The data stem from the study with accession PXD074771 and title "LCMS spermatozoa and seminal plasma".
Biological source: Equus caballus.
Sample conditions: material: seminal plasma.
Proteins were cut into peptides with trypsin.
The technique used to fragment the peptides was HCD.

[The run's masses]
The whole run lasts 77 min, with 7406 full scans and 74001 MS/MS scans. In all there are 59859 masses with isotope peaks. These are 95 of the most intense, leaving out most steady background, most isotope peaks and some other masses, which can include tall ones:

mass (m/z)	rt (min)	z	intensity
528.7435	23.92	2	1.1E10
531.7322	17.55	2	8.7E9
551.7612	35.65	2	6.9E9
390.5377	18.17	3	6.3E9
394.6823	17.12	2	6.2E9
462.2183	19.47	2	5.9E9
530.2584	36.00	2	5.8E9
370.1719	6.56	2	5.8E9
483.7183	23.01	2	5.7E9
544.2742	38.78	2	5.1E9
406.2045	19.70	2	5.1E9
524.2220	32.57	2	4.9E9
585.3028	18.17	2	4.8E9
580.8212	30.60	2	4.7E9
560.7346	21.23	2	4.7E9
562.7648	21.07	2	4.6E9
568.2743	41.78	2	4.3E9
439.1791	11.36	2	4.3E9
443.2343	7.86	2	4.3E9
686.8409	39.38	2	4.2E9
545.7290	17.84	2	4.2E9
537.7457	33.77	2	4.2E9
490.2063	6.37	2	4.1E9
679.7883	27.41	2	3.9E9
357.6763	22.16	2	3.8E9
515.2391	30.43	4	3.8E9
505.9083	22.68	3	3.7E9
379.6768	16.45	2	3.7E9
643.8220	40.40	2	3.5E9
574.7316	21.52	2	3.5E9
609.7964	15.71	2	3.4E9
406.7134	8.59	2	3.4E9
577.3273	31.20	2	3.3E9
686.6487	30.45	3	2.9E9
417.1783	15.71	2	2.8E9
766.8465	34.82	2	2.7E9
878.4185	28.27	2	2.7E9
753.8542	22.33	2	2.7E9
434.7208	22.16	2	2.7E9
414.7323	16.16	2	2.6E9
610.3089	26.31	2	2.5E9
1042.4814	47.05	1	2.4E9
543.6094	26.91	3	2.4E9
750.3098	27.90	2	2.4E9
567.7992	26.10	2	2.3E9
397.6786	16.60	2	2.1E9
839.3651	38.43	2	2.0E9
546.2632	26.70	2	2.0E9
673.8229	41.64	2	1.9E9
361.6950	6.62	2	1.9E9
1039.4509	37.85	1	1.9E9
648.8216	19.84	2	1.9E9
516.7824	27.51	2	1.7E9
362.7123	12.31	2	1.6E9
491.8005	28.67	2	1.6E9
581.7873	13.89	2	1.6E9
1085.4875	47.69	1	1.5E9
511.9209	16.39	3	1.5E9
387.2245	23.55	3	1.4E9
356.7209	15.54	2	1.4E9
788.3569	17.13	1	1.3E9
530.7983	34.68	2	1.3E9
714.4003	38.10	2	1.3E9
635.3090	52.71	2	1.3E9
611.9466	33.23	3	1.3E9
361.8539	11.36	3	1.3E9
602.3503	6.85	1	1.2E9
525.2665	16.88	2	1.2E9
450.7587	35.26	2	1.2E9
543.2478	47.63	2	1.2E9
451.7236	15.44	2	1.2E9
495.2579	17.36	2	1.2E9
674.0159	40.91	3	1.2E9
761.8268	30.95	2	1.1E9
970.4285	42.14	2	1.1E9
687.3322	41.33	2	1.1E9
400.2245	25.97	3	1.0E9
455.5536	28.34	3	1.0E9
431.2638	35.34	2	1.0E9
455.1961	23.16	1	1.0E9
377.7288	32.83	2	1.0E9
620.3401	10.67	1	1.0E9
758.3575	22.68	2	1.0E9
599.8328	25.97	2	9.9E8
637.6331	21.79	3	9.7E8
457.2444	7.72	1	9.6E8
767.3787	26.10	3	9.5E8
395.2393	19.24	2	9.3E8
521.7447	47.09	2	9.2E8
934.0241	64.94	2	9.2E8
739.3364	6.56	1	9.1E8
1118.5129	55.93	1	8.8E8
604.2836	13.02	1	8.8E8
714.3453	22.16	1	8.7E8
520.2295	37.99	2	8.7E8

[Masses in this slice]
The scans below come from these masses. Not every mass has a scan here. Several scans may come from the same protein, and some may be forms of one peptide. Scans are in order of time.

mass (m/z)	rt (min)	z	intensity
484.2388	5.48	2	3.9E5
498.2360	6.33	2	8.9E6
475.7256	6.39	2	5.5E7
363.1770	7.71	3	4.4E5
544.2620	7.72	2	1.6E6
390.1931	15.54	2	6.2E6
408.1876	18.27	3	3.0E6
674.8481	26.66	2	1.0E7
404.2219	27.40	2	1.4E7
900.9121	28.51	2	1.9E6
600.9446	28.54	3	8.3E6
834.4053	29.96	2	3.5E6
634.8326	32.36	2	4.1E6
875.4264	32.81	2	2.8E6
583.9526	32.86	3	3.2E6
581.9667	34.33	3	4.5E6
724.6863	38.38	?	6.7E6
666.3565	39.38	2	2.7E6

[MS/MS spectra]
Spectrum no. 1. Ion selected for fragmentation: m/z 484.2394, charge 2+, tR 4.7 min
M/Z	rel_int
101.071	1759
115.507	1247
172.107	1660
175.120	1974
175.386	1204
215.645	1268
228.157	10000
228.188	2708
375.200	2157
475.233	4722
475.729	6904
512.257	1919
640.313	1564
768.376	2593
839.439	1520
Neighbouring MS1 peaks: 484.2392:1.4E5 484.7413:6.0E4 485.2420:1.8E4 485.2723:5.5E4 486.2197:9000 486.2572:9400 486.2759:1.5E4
Peak annotations: prec-17^2 = 475.729, prec-18^2 = 475.233, y6 = 768.376, y3 = 375.200, y1 = 175.120, y4 = 512.257, a1 = 101.071, a2 = 172.107, y5 = 640.313
Proposed peptide: QAQQHAER
Match confidence: 0.99

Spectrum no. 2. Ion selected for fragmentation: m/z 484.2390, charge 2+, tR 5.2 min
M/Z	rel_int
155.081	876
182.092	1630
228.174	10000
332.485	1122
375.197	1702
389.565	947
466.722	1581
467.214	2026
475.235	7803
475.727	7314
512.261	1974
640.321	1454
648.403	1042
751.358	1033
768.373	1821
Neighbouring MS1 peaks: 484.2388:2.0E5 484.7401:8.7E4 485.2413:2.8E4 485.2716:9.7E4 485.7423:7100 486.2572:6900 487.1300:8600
Same precursor as scan 1. Shared peaks include scan 1's y3, y4, y5 and y6.
Peak annotations: prec-18^2 = 475.235, prec-17^2 = 475.727, y4 = 512.261, y6 = 768.373, y3 = 375.197, b2-18 = 182.092, y5 = 640.321, y6-17 = 751.358
Proposed peptide: QAQQHAER
Match confidence: 0.99

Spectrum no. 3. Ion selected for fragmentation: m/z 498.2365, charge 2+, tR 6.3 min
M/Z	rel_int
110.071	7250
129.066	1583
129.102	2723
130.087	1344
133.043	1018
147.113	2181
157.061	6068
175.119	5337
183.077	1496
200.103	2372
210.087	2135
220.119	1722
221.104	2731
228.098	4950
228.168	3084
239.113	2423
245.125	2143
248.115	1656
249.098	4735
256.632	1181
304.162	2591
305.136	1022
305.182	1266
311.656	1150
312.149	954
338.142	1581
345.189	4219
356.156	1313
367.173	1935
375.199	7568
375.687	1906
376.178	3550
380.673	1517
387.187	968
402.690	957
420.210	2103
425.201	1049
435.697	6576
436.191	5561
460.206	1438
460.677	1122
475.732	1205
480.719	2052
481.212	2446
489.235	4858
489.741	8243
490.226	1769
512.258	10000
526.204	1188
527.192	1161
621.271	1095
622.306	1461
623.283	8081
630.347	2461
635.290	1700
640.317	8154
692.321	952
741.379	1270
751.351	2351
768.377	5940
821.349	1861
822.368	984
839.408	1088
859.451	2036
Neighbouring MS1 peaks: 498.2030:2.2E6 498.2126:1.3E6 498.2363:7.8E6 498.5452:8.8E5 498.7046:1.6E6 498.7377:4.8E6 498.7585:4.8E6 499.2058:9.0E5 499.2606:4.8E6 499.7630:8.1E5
Compared with scan 1, the neutral mass is about 27.99 Da heavier. Shared peaks include that scan's y1, y3, y4, y5 and y6.
Peak annotations: y4 = 512.258, y5 = 640.317, y3 = 375.199, imm(H) = 110.071, b1 = 157.061, y6 = 768.377, y1 = 175.119, b2 = 228.098, prec-18^2 = 489.235, y6-17^2 = 376.178, y2 = 304.162, a2 = 200.103, y6-17 = 751.351, b2-18 = 210.087, y7^2 = 420.210, y6-18^2 = 375.687, b7 = 821.349, a1 = 129.066, b3-18 = 338.142, y5-18 = 622.306, b3 = 356.156, y4^2 = 256.632, y5-18^2 = 311.656, b5 = 621.271, y7 = 839.408, y5-17^2 = 312.149
Proposed peptide: (fo)-QAQQHAER
Match confidence: 0.90

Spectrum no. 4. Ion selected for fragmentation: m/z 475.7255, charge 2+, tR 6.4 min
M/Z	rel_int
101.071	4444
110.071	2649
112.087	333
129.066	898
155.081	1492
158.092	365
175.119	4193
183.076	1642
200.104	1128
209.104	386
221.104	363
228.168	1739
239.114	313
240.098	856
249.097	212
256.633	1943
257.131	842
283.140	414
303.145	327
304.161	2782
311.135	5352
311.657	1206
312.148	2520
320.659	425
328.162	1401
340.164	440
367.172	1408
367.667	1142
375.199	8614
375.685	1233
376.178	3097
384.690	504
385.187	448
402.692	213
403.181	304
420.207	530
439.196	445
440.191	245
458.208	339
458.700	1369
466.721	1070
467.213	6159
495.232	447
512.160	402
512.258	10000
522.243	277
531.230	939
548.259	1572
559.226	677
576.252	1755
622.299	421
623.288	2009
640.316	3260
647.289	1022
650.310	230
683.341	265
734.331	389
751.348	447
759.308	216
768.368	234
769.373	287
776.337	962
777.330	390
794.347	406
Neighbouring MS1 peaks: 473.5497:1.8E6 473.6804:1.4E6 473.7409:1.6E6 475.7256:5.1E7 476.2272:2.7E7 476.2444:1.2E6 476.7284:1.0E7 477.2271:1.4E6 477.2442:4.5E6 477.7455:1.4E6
Relative to scan 2, the neutral mass is about 17.03 Da lighter. Recurring here: scan 2's y3, y4, y5 and y6.
Peak annotations: y4 = 512.258, y3 = 375.199, prec-17^2 = 467.213, b3 = 311.135, imm(Q) = 101.071, y1 = 175.119, y5 = 640.316, y6-17^2 = 376.178, y2 = 304.161, imm(H) = 110.071, y5-17^2 = 312.148, y5-17 = 623.288, y4^2 = 256.633, b5 = 576.252, b2 = 183.076, a5 = 548.259, a2 = 155.081, int AQQ = 328.162, y6-18^2 = 375.685, y5-18^2 = 311.657, int AQ = 200.104, prec-18^2 = 466.721, b6 = 647.289, b7 = 776.337, b5-17 = 559.226, y7^2 = 420.207, y6^2 = 384.690, y4-17 = 495.232, y6-17 = 751.348, b4 = 439.196, y5^2 = 320.659, y5-18 = 622.299, a3 = 283.140, int HA = 209.104, y1-17 = 158.092, imm(R-17) = 112.087, y6 = 768.368, b7-17 = 759.308
Proposed peptide: (pyro)-QAQQHAER
Match confidence: 0.99

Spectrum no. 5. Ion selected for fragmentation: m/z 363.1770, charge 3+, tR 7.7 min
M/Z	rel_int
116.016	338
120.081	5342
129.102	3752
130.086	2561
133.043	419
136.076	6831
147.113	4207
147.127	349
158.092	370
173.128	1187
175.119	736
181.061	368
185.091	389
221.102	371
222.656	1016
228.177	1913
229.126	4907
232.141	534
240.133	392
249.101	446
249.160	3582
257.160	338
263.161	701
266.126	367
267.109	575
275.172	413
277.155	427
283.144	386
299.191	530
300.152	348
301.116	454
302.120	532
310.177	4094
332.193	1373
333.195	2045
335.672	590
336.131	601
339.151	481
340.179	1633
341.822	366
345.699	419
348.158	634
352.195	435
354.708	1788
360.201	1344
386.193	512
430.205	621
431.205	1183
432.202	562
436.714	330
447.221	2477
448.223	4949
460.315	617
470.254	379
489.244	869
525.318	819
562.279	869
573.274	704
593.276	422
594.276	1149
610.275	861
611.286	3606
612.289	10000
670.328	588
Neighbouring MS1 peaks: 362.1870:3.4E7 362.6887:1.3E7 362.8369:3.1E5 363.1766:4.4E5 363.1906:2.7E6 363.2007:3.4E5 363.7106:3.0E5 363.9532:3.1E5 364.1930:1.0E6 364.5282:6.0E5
Peak annotations: y1 = 147.113, y1-18 = 129.102, y1-17 = 130.086, y2 = 333.195, y5^2 = 335.672, y5 = 670.328, y6^2 = 386.193, y4^2 = 300.152, y7^2 = 436.714
Proposed peptide: SQTTAHEWK
Match confidence: 0.90

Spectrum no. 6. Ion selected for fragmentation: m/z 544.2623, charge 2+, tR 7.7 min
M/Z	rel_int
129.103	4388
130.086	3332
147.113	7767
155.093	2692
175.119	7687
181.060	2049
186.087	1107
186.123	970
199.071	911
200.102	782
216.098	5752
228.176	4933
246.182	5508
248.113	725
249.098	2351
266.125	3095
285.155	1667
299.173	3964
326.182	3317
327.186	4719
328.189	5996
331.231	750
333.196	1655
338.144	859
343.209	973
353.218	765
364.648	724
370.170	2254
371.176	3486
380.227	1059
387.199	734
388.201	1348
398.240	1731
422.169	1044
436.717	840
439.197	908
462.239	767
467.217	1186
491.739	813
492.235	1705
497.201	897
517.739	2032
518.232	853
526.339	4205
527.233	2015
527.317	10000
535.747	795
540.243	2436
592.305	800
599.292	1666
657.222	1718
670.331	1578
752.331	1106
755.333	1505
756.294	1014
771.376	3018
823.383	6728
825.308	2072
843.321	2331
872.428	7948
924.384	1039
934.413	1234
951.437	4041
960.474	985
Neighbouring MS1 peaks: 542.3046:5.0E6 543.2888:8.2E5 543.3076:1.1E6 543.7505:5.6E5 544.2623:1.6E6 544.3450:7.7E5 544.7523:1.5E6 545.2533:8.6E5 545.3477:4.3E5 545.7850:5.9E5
Same neutral mass as scan 5, in a different charge state and at about the same time. Recurring here: scan 5's y1, y2, y5 and y7^2.
Peak annotations: y7 = 872.428, y1 = 147.113, b2 = 216.098, y1-18 = 129.103, y1-17 = 130.086, y6 = 771.376, y8-17^2 = 492.235, y4 = 599.292, y2 = 333.196, y5 = 670.331, b7 = 755.333, b8-17 = 924.384, b2-17 = 199.071, int TAHE = 439.197, int AHE = 338.144, y7^2 = 436.717, y8-18^2 = 491.739, prec-17^2 = 535.747, y3 = 462.239
Proposed peptide: SQTTAHEWK
Match confidence: 0.99
Probable co-eluting peptide: HQAC(cam)C(cam)VSVK (2+), giving y2 = 246.182, b2 = 266.125, b5 = 657.222, b6 = 756.294, y7 = 823.383, b7 = 843.321, y8 = 951.437

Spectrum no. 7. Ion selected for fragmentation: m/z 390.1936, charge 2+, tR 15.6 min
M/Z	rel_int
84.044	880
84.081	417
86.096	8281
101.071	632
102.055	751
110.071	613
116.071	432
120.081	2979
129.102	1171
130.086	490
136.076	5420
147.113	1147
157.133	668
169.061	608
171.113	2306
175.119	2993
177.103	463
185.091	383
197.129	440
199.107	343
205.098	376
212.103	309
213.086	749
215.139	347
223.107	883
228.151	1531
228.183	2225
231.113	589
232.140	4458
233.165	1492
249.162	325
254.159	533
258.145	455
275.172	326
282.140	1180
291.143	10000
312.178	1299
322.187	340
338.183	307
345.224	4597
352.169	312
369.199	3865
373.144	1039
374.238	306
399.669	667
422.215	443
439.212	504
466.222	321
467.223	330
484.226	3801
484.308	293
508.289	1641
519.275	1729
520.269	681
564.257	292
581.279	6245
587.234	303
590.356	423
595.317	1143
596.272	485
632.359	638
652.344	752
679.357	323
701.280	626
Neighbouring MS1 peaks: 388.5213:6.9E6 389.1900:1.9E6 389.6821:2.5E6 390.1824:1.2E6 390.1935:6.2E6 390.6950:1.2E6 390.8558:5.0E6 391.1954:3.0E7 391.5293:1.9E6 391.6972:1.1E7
Peak annotations: y5^2 = 291.143, y5 = 581.279, y2 = 232.140, y3 = 369.199, y1 = 175.119, a2 = 171.113, y5-18^2 = 282.140, imm(H) = 110.071, b2 = 199.107, y3-17 = 352.169, y5-17 = 564.257
Proposed peptide: TPDPHGR
Match confidence: 0.40
Next best: TPPDHGR (0.20)
The order of two neighbouring residues is in doubt.

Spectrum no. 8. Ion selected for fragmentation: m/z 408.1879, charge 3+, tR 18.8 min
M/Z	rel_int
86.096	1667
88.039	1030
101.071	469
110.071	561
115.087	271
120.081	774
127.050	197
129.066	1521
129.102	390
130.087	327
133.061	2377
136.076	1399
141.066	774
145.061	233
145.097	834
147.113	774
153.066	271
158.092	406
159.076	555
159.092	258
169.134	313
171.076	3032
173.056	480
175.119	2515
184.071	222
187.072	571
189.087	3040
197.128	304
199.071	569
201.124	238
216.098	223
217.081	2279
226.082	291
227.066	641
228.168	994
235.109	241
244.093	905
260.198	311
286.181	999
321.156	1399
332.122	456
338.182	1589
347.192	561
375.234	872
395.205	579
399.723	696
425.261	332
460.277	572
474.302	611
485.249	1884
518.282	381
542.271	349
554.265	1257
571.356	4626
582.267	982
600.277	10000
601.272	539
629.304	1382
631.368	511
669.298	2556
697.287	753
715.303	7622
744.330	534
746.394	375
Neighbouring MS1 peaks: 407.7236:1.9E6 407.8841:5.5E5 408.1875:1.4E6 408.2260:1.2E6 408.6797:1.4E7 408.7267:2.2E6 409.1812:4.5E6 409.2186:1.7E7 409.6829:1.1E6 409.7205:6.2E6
Peak annotations: b6 = 669.298, b5 = 554.265, imm(D) = 88.039, imm(F) = 120.081, y1 = 147.113, y1-18 = 129.102, y1-17 = 130.087
Proposed peptide: NPEGRDMFEK
Match confidence: 0.25

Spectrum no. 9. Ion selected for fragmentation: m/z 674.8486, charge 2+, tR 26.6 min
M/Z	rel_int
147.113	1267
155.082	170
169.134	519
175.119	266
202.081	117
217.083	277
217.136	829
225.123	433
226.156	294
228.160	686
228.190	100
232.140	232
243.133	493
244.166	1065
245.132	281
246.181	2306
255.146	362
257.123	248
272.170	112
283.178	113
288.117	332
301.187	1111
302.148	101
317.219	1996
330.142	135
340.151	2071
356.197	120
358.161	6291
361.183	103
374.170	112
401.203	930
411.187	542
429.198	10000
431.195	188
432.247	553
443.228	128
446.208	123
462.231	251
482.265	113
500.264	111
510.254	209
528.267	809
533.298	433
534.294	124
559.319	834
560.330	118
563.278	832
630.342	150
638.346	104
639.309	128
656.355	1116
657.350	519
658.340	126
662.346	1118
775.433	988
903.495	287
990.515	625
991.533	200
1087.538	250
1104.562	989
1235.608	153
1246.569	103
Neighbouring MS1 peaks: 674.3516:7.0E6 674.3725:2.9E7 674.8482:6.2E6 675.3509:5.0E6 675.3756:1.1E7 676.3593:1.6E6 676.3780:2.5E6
Peak annotations: y6 = 662.346, y10 = 1104.562, y7 = 775.433, y5 = 563.278, a2 = 217.136, y9 = 990.515, y8 = 903.495, b2 = 245.132, y1 = 175.119, y4 = 462.231, y10-17 = 1087.538, y2 = 232.140, y11 = 1235.608, b4 = 446.208, y3 = 361.183
Proposed peptide: LMNSQLVTTEGR
Match confidence: 0.99

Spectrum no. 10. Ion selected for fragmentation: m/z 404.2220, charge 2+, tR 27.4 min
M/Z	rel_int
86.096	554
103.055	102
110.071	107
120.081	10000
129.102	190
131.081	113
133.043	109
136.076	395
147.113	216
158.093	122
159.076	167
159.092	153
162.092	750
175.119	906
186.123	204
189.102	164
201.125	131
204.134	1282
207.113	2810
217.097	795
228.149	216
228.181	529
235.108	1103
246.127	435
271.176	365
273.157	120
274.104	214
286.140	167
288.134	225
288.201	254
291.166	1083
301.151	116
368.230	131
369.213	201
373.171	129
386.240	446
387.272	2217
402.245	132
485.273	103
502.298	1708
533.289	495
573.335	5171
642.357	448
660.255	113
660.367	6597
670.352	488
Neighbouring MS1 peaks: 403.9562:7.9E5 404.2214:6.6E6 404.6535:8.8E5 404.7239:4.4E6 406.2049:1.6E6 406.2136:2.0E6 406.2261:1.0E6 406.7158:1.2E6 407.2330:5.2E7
Peak annotations: imm(F) = 120.081, y6 = 660.367, y5 = 573.335, a2 = 207.113, y3 = 387.272, y4 = 502.298, b2 = 235.108, y1 = 175.119, b2-18 = 217.097, imm(L/I) = 86.096, y6-18 = 642.357, y2-17 = 271.176, y2 = 288.201, b3-18 = 288.134, int SAD = 274.104, int ADV = 286.140, int SA = 159.076, int SADV = 373.171, y1-17 = 158.093, int SA-28 = 131.081, y4-17 = 485.273
Proposed peptide: FSADVLR
Match confidence: 0.99

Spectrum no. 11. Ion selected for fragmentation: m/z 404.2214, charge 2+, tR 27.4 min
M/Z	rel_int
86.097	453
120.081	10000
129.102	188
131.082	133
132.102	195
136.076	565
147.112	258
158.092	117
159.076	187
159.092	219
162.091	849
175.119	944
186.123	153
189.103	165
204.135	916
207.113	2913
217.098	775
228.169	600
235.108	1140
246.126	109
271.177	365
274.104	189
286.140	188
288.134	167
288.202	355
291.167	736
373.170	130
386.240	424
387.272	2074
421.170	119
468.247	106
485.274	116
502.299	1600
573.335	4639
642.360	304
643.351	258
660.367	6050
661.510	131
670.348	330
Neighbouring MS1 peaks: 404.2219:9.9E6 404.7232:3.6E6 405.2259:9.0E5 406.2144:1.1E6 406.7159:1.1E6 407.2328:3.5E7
The same precursor as scan 10 and at about the same time. Recurring here: scan 10's b2, y1, y2, y3, y4, y5 and y6.
Peak annotations: imm(F) = 120.081, y6 = 660.367, y5 = 573.335, a2 = 207.113, y3 = 387.272, y4 = 502.299, b2 = 235.108, y1 = 175.119, b2-18 = 217.098, imm(L/I) = 86.097, y2-17 = 271.177, y2 = 288.202, y6-18 = 642.360, int SAD = 274.104, int ADV = 286.140, int SA = 159.076, b3-18 = 288.134, int SA-28 = 131.082, int SADV = 373.170, b4 = 421.170, y1-17 = 158.092, y4-17 = 485.274
Proposed peptide: FSADVLR
Match confidence: 0.99

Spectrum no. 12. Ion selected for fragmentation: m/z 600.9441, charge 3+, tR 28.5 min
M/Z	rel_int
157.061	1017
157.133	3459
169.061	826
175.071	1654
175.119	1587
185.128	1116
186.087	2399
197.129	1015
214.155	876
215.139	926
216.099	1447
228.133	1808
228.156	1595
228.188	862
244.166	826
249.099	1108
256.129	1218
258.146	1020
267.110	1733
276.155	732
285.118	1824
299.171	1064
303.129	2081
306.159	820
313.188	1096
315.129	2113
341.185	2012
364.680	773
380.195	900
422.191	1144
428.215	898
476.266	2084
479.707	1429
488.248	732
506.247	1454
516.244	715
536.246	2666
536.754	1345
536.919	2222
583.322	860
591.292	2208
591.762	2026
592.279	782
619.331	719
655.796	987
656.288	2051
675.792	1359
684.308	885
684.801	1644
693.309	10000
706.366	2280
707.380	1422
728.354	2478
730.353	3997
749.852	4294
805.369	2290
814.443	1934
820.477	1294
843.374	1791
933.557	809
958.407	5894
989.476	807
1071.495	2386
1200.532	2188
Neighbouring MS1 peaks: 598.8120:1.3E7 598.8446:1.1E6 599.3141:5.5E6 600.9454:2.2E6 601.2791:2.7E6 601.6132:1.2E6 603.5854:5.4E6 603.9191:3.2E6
Peak annotations: y12^2 = 693.309, y8 = 958.407, y13^2 = 749.852, y9^2 = 536.246, y6 = 728.354, int GQ = 186.087, y9 = 1071.495, y14-17^2 = 805.369, y5 = 591.292, y10 = 1200.532, int GQE = 315.129, y4 = 476.266, b3 = 303.129, y11-17^2 = 656.288, y10-18^2 = 591.762, b3-18 = 285.118, y7 = 843.374, b2 = 175.071, y12-17^2 = 684.801, y1 = 175.119, int SQ = 216.099, y8^2 = 479.707, y7^2 = 422.191, int QLG = 299.171, b2-18 = 157.061, y11-18^2 = 655.796, int LGQE = 428.215, y12-18^2 = 684.308, y2 = 306.159, y6^2 = 364.680
Proposed peptide: SSQLGQEIDDHDAVMR
Match confidence: 0.99

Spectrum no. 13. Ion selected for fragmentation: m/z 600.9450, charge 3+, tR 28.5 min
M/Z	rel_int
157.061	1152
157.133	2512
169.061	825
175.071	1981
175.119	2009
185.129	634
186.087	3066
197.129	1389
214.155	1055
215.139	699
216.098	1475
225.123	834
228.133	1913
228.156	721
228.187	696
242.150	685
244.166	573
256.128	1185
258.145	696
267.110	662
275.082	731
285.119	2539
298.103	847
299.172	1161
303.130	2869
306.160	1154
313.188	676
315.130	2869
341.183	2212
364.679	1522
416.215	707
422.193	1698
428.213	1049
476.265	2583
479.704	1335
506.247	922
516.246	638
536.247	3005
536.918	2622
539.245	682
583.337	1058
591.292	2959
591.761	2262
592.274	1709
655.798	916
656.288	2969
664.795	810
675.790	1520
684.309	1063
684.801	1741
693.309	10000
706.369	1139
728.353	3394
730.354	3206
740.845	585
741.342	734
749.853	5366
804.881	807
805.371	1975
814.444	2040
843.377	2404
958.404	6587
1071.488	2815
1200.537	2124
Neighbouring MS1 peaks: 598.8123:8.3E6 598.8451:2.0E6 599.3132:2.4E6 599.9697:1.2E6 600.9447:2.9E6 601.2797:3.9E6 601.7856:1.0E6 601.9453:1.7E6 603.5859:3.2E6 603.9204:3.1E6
The same precursor as scan 12 and at about the same time. Shared peaks include that scan's y7^2, y8, y8^2, y9, y9^2, y10, y12^2 and y13^2.
Peak annotations: y12^2 = 693.309, y8 = 958.404, y13^2 = 749.853, y6 = 728.353, int GQ = 186.087, y9^2 = 536.247, y11-17^2 = 656.288, y5 = 591.292, b3 = 303.130, int GQE = 315.130, y9 = 1071.488, y4 = 476.265, b3-18 = 285.119, y7 = 843.377, y10-18^2 = 591.761, y10 = 1200.537, y1 = 175.119, b2 = 175.071, y14-17^2 = 805.371, y12-17^2 = 684.801, y7^2 = 422.193, y6^2 = 364.679, int SQ = 216.098, y8^2 = 479.704, int QLG = 299.172, y2 = 306.160, b2-18 = 157.061, y12-18^2 = 684.309, int QL-28 = 214.155, int LGQE = 428.213, y11-18^2 = 655.798, y11^2 = 664.795, y14-18^2 = 804.881, y13-17^2 = 741.342, b4 = 416.215, int QL = 242.150, y13-18^2 = 740.845
Proposed peptide: SSQLGQEIDDHDAVMR
Match confidence: 0.99

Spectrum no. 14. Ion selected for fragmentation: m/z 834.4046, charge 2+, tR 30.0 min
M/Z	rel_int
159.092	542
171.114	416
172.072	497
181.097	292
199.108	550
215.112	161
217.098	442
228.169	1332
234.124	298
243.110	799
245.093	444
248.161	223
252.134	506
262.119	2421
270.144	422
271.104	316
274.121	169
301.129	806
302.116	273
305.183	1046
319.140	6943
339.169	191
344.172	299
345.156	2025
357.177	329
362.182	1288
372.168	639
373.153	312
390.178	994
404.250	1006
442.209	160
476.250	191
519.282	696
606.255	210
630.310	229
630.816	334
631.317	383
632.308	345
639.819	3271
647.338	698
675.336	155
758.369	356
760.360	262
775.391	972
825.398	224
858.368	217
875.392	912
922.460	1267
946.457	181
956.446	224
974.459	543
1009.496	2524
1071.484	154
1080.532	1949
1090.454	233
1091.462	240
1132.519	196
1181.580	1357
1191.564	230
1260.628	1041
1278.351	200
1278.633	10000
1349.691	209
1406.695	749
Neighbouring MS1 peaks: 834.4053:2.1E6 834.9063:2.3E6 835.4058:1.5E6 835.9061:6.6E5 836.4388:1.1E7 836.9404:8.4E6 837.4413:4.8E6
Peak annotations: y12 = 1278.633, b3 = 319.140, y12^2 = 639.819, y9 = 1009.496, b2 = 262.119, y10 = 1080.532, y11 = 1181.580, a4 = 362.182, y8 = 922.460, y3 = 305.183, y12-18 = 1260.628, y4 = 404.250, b4 = 390.178, y7 = 775.391, b3-18 = 301.129, int NGA = 243.110, y14 = 1406.695, y6 = 647.338, y5 = 519.282, b4-18 = 372.168, int PT = 199.108, int APT-18 = 252.134, int NG = 172.072, b2-17 = 245.093, int APT = 270.144, int PT-28 = 171.114, y12-18^2 isotope = 631.317, y7-17 = 758.369, int PTASFQ = 632.308, y12-18^2 = 630.816, int PTAS = 357.177, b4-17 = 373.153, a2 = 234.124, int PT-18 = 181.097, b3-17 = 302.116, y6-17 = 630.310, prec-18^2 = 825.398, y2 = 248.161, y13^2 = 675.336
Proposed peptide: FNGAPTASFQQDVGTK
Match confidence: 0.99

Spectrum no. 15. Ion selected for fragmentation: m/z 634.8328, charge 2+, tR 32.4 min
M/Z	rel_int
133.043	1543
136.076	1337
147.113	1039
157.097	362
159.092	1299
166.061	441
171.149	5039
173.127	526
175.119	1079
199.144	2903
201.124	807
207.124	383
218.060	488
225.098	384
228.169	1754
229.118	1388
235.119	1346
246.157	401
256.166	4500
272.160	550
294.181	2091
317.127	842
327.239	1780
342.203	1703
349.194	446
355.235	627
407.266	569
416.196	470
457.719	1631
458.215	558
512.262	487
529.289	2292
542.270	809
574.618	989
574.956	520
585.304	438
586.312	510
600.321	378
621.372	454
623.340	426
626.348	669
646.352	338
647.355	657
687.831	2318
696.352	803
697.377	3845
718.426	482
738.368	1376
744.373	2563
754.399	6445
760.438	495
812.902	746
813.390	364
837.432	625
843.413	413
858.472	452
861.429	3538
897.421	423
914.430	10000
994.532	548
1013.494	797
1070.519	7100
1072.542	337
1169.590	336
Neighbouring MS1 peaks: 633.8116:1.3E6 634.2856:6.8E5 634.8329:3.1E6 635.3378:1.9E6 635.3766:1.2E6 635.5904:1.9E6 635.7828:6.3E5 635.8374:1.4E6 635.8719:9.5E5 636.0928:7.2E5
Peak annotations: y8 = 914.430, y10 = 1070.519, y7 = 754.399, a2 = 171.149, b3 = 256.166, y6 = 697.377, b2 = 199.144, y4 = 529.289, a4 = 327.239, a3 = 228.169, y8^2 = 457.719, imm(C(cam)) = 133.043, imm(W) = 159.092, y1 = 175.119, int GVC(cam) = 317.127, y9 = 1013.494, b4 = 355.235, b9 = 837.432, int C(cam)G = 218.060, y4-17 = 512.262, int VGVC(cam) = 416.196, y6^2 = 349.194, y11^2 = 585.304, y2 = 246.157, y5 = 600.321, int VG = 157.097, y11 = 1169.590
Proposed peptide: VVGVC(cam)GPAPWAR
Match confidence: 0.99

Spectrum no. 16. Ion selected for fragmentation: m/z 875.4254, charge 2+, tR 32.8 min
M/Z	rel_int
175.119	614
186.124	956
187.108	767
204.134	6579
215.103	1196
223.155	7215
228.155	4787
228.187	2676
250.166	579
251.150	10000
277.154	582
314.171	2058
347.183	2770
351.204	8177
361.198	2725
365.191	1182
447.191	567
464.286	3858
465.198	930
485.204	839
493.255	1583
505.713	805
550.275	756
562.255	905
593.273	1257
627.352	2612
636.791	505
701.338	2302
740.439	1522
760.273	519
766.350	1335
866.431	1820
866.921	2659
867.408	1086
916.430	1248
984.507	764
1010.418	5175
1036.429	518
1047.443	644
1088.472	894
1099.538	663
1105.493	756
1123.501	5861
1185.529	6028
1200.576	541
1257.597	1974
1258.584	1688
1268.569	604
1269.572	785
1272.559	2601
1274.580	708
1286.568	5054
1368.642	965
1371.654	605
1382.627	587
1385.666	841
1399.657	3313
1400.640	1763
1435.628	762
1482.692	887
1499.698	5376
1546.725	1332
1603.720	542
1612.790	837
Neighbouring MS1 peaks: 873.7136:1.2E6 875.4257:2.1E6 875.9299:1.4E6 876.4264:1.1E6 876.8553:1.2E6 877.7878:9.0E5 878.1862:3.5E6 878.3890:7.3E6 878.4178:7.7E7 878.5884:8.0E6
Peak annotations: b2 = 251.150, y3 = 351.204, a2 = 223.155, y2 = 204.134, b10 = 1123.501, y13 = 1499.698, b9 = 1010.418, b11 = 1286.568, y4 = 464.286, b12 = 1399.657, b3-18 = 347.183, prec-17^2 = 866.921, y5 = 627.352, y11 = 1257.597, prec-18^2 = 866.431, b4 = 493.255, y6 = 740.439, b7 = 766.350, b13 = 1546.725, b3 = 365.191, y12-17 = 1368.642, y2-18 = 186.124, b10^2 = 562.255, y13-17 = 1482.692, y12 = 1385.666, y14 = 1612.790, b9^2 = 505.713, b11-18 isotope = 1269.572, y2-17 = 187.108, y8 = 984.507, b10-18 = 1105.493, b5 = 550.275, y9 = 1099.538, a12 = 1371.654, b11-18 = 1268.569, b12-17 = 1382.627, int IY = 277.154, b14 = 1603.720, y10 = 1200.576
Proposed peptide: HLNQGTDEDIYLFGK
Match confidence: 0.99

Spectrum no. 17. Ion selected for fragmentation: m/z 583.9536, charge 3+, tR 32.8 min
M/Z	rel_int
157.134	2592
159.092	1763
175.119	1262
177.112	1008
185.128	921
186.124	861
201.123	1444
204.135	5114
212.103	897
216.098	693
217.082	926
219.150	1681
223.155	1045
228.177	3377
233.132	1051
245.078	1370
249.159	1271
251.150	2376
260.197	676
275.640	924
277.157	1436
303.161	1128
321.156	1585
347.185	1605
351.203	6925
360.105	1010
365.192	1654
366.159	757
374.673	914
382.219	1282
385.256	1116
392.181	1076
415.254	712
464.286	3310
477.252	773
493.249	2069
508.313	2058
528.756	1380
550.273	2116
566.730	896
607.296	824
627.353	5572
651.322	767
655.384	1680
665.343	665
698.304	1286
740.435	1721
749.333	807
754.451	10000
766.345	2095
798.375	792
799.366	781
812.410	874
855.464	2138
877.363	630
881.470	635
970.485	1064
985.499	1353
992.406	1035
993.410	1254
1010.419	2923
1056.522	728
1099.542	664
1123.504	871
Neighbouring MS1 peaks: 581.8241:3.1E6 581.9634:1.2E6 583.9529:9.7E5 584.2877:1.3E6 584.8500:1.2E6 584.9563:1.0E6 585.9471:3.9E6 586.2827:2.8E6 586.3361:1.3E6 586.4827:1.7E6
Same neutral mass as scan 16, at another charge and at about the same time. The peaks in common include that scan's b9, b10, y2, y3, y4, y5, y6 and y9.
Peak annotations: y3 = 351.203, y5 = 627.353, y2 = 204.135, y4 = 464.286, b9 = 1010.419, b2 = 251.150, y7 = 855.464, b5 = 550.273, b7 = 766.345, b4 = 493.249, y6 = 740.435, b3 = 365.192, b3-18 = 347.185, int IY = 277.157, int DE = 245.078, int IY-28 = 249.159, b9-18 isotope = 993.410, int DIY = 392.181, a2 = 223.155, b9-18 = 992.406, int DED = 360.105, int TD = 217.082, b5^2 = 275.640, b7-18^2 = 374.673, b10 = 1123.504, y2-18 = 186.124, y14-17^2 = 798.375, b6 = 651.322, y9 = 1099.542
Proposed peptide: HLNQGTDEDIYLFGK
Match confidence: 0.99

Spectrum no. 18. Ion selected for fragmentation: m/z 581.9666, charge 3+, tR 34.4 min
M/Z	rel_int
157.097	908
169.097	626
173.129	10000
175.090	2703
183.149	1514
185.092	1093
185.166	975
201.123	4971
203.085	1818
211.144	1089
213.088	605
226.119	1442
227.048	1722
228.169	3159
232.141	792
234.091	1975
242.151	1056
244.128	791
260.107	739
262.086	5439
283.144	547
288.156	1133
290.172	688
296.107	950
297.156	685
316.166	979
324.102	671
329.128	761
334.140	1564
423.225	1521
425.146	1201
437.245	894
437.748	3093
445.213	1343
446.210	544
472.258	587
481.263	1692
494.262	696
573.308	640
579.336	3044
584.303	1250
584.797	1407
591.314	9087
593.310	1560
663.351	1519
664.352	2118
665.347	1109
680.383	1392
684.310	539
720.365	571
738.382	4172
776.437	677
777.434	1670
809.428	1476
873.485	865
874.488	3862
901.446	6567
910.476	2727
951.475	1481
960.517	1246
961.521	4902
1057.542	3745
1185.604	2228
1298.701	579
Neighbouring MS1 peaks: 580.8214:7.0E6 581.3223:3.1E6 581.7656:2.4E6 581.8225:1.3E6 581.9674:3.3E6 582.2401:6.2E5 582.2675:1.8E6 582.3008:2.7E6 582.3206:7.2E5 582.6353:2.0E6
Peak annotations: y9 = 1057.542, y5 = 579.336, y8 = 910.476, a2 = 175.090, y10 = 1185.604, b2 = 203.085, y10^2 = 593.310, y7 = 809.428, int GSV-18 = 226.119, y10-17^2 = 584.797, y6 = 680.383, y10-18^2 = 584.303, y2 = 232.141, int GSV = 244.128, b4-18 = 329.128, b3 = 260.107, y5^2 = 290.172, b5 = 446.210
Proposed peptide: MAGSVIQFTETPHLGR
Match confidence: 0.99
Probable co-eluting peptide: TVSPLASNMLK (2+), giving b2 = 201.123, b3 = 288.156, y6 = 663.351, y7 = 776.437, y8 = 873.485, b9 = 901.446, y9 = 960.517

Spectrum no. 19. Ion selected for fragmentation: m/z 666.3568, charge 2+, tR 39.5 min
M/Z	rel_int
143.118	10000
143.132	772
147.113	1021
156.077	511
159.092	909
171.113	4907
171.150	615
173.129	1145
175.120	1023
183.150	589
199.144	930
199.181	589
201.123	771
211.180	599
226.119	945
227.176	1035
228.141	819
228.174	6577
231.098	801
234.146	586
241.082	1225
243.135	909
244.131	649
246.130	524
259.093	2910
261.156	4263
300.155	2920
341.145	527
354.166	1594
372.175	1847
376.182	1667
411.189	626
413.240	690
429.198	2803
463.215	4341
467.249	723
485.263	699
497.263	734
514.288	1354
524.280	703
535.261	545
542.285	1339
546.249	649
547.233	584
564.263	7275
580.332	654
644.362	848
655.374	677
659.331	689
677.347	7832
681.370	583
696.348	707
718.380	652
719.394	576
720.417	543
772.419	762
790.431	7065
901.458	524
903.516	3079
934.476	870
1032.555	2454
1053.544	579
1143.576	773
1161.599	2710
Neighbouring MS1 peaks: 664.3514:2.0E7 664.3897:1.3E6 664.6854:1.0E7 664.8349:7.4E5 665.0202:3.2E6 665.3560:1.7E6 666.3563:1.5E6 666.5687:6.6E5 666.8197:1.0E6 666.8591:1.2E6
Peak annotations: a2 = 143.118, y6 = 677.347, y5 = 564.263, y7 = 790.431, b2 = 171.113, y4 = 463.215, y2 = 261.156, y8 = 903.516, b3 = 300.155, int EE = 259.093, b4 = 429.198, y10 = 1161.599, y9 = 1032.555, int IEE = 372.175, y3 = 376.182, int IEE-18 = 354.166, a5 = 514.288, b5 = 542.285, int EE-18 = 241.082, int LL = 227.176, y1 = 147.113, int IE = 243.135, int EE-28 = 231.098, y7-18 = 772.419, int IEEL = 485.263, y6-18 = 659.331, y2-17 = 244.131, y5-18 = 546.249, b4-18 = 411.189, int LL-28 = 199.181, y5-17 = 547.233, b10-18 = 1053.544
Proposed peptide: GIEELLLTSDNK
Match confidence: 0.99

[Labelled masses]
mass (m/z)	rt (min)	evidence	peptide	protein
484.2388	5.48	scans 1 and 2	QAQQHAER	SOD3
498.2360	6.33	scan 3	(fo)-QAQQHAER	SOD3
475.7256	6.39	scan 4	(pyro)-QAQQHAER	SOD3
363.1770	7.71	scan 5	SQTTAHEWK	PLD1
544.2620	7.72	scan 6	SQTTAHEWK	PLD1
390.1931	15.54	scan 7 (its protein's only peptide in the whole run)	TPDPHGR (only a guess)	P2RY8, if the peptide is right (rests on one peptide)
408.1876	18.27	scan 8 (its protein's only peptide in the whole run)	NPEGRDMFEK (only a guess)	DNAJC13, if the peptide is right (rests on one peptide)
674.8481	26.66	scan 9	LMNSQLVTTEGR	ST6GAL1
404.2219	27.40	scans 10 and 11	FSADVLR	ST6GAL1
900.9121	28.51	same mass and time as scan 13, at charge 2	SSQLGQEIDDHDAVMR	ST6GAL1
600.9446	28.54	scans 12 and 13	SSQLGQEIDDHDAVMR	ST6GAL1
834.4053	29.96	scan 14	FNGAPTASFQQDVGTK	ST6GAL1
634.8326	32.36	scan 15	VVGVC(cam)GPAPWAR	SOD3
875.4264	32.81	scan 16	HLNQGTDEDIYLFGK	ST6GAL1
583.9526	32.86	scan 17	HLNQGTDEDIYLFGK	ST6GAL1
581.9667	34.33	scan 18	MAGSVIQFTETPHLGR	GLB1L2
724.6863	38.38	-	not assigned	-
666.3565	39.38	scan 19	GIEELLLTSDNK	GLB1L2

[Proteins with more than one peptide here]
- Scans 1, 2, 3, 4 and 15: 2 peptides of Superoxide dismutase [Cu-Zn] (SOD3, A0A9L0SUY6). These scans cover residues 265-284 of its 296 residues.
- Scans 9, 10, 11, 12, 13, 14, 16 and 17: 5 peptides of Beta-galactoside alpha-2,6-sialyltransferase 1 (ST6GAL1, A0A9L0RTW4). These scans cover residues 135-141, 195-226, 231-242 and 381-395 of its 406 residues.
- Scans 18 and 19: 2 peptides of Beta-galactosidase (GLB1L2, A0A3Q2HW33). These scans cover residues 223-234 and 660-675 of its 680 residues.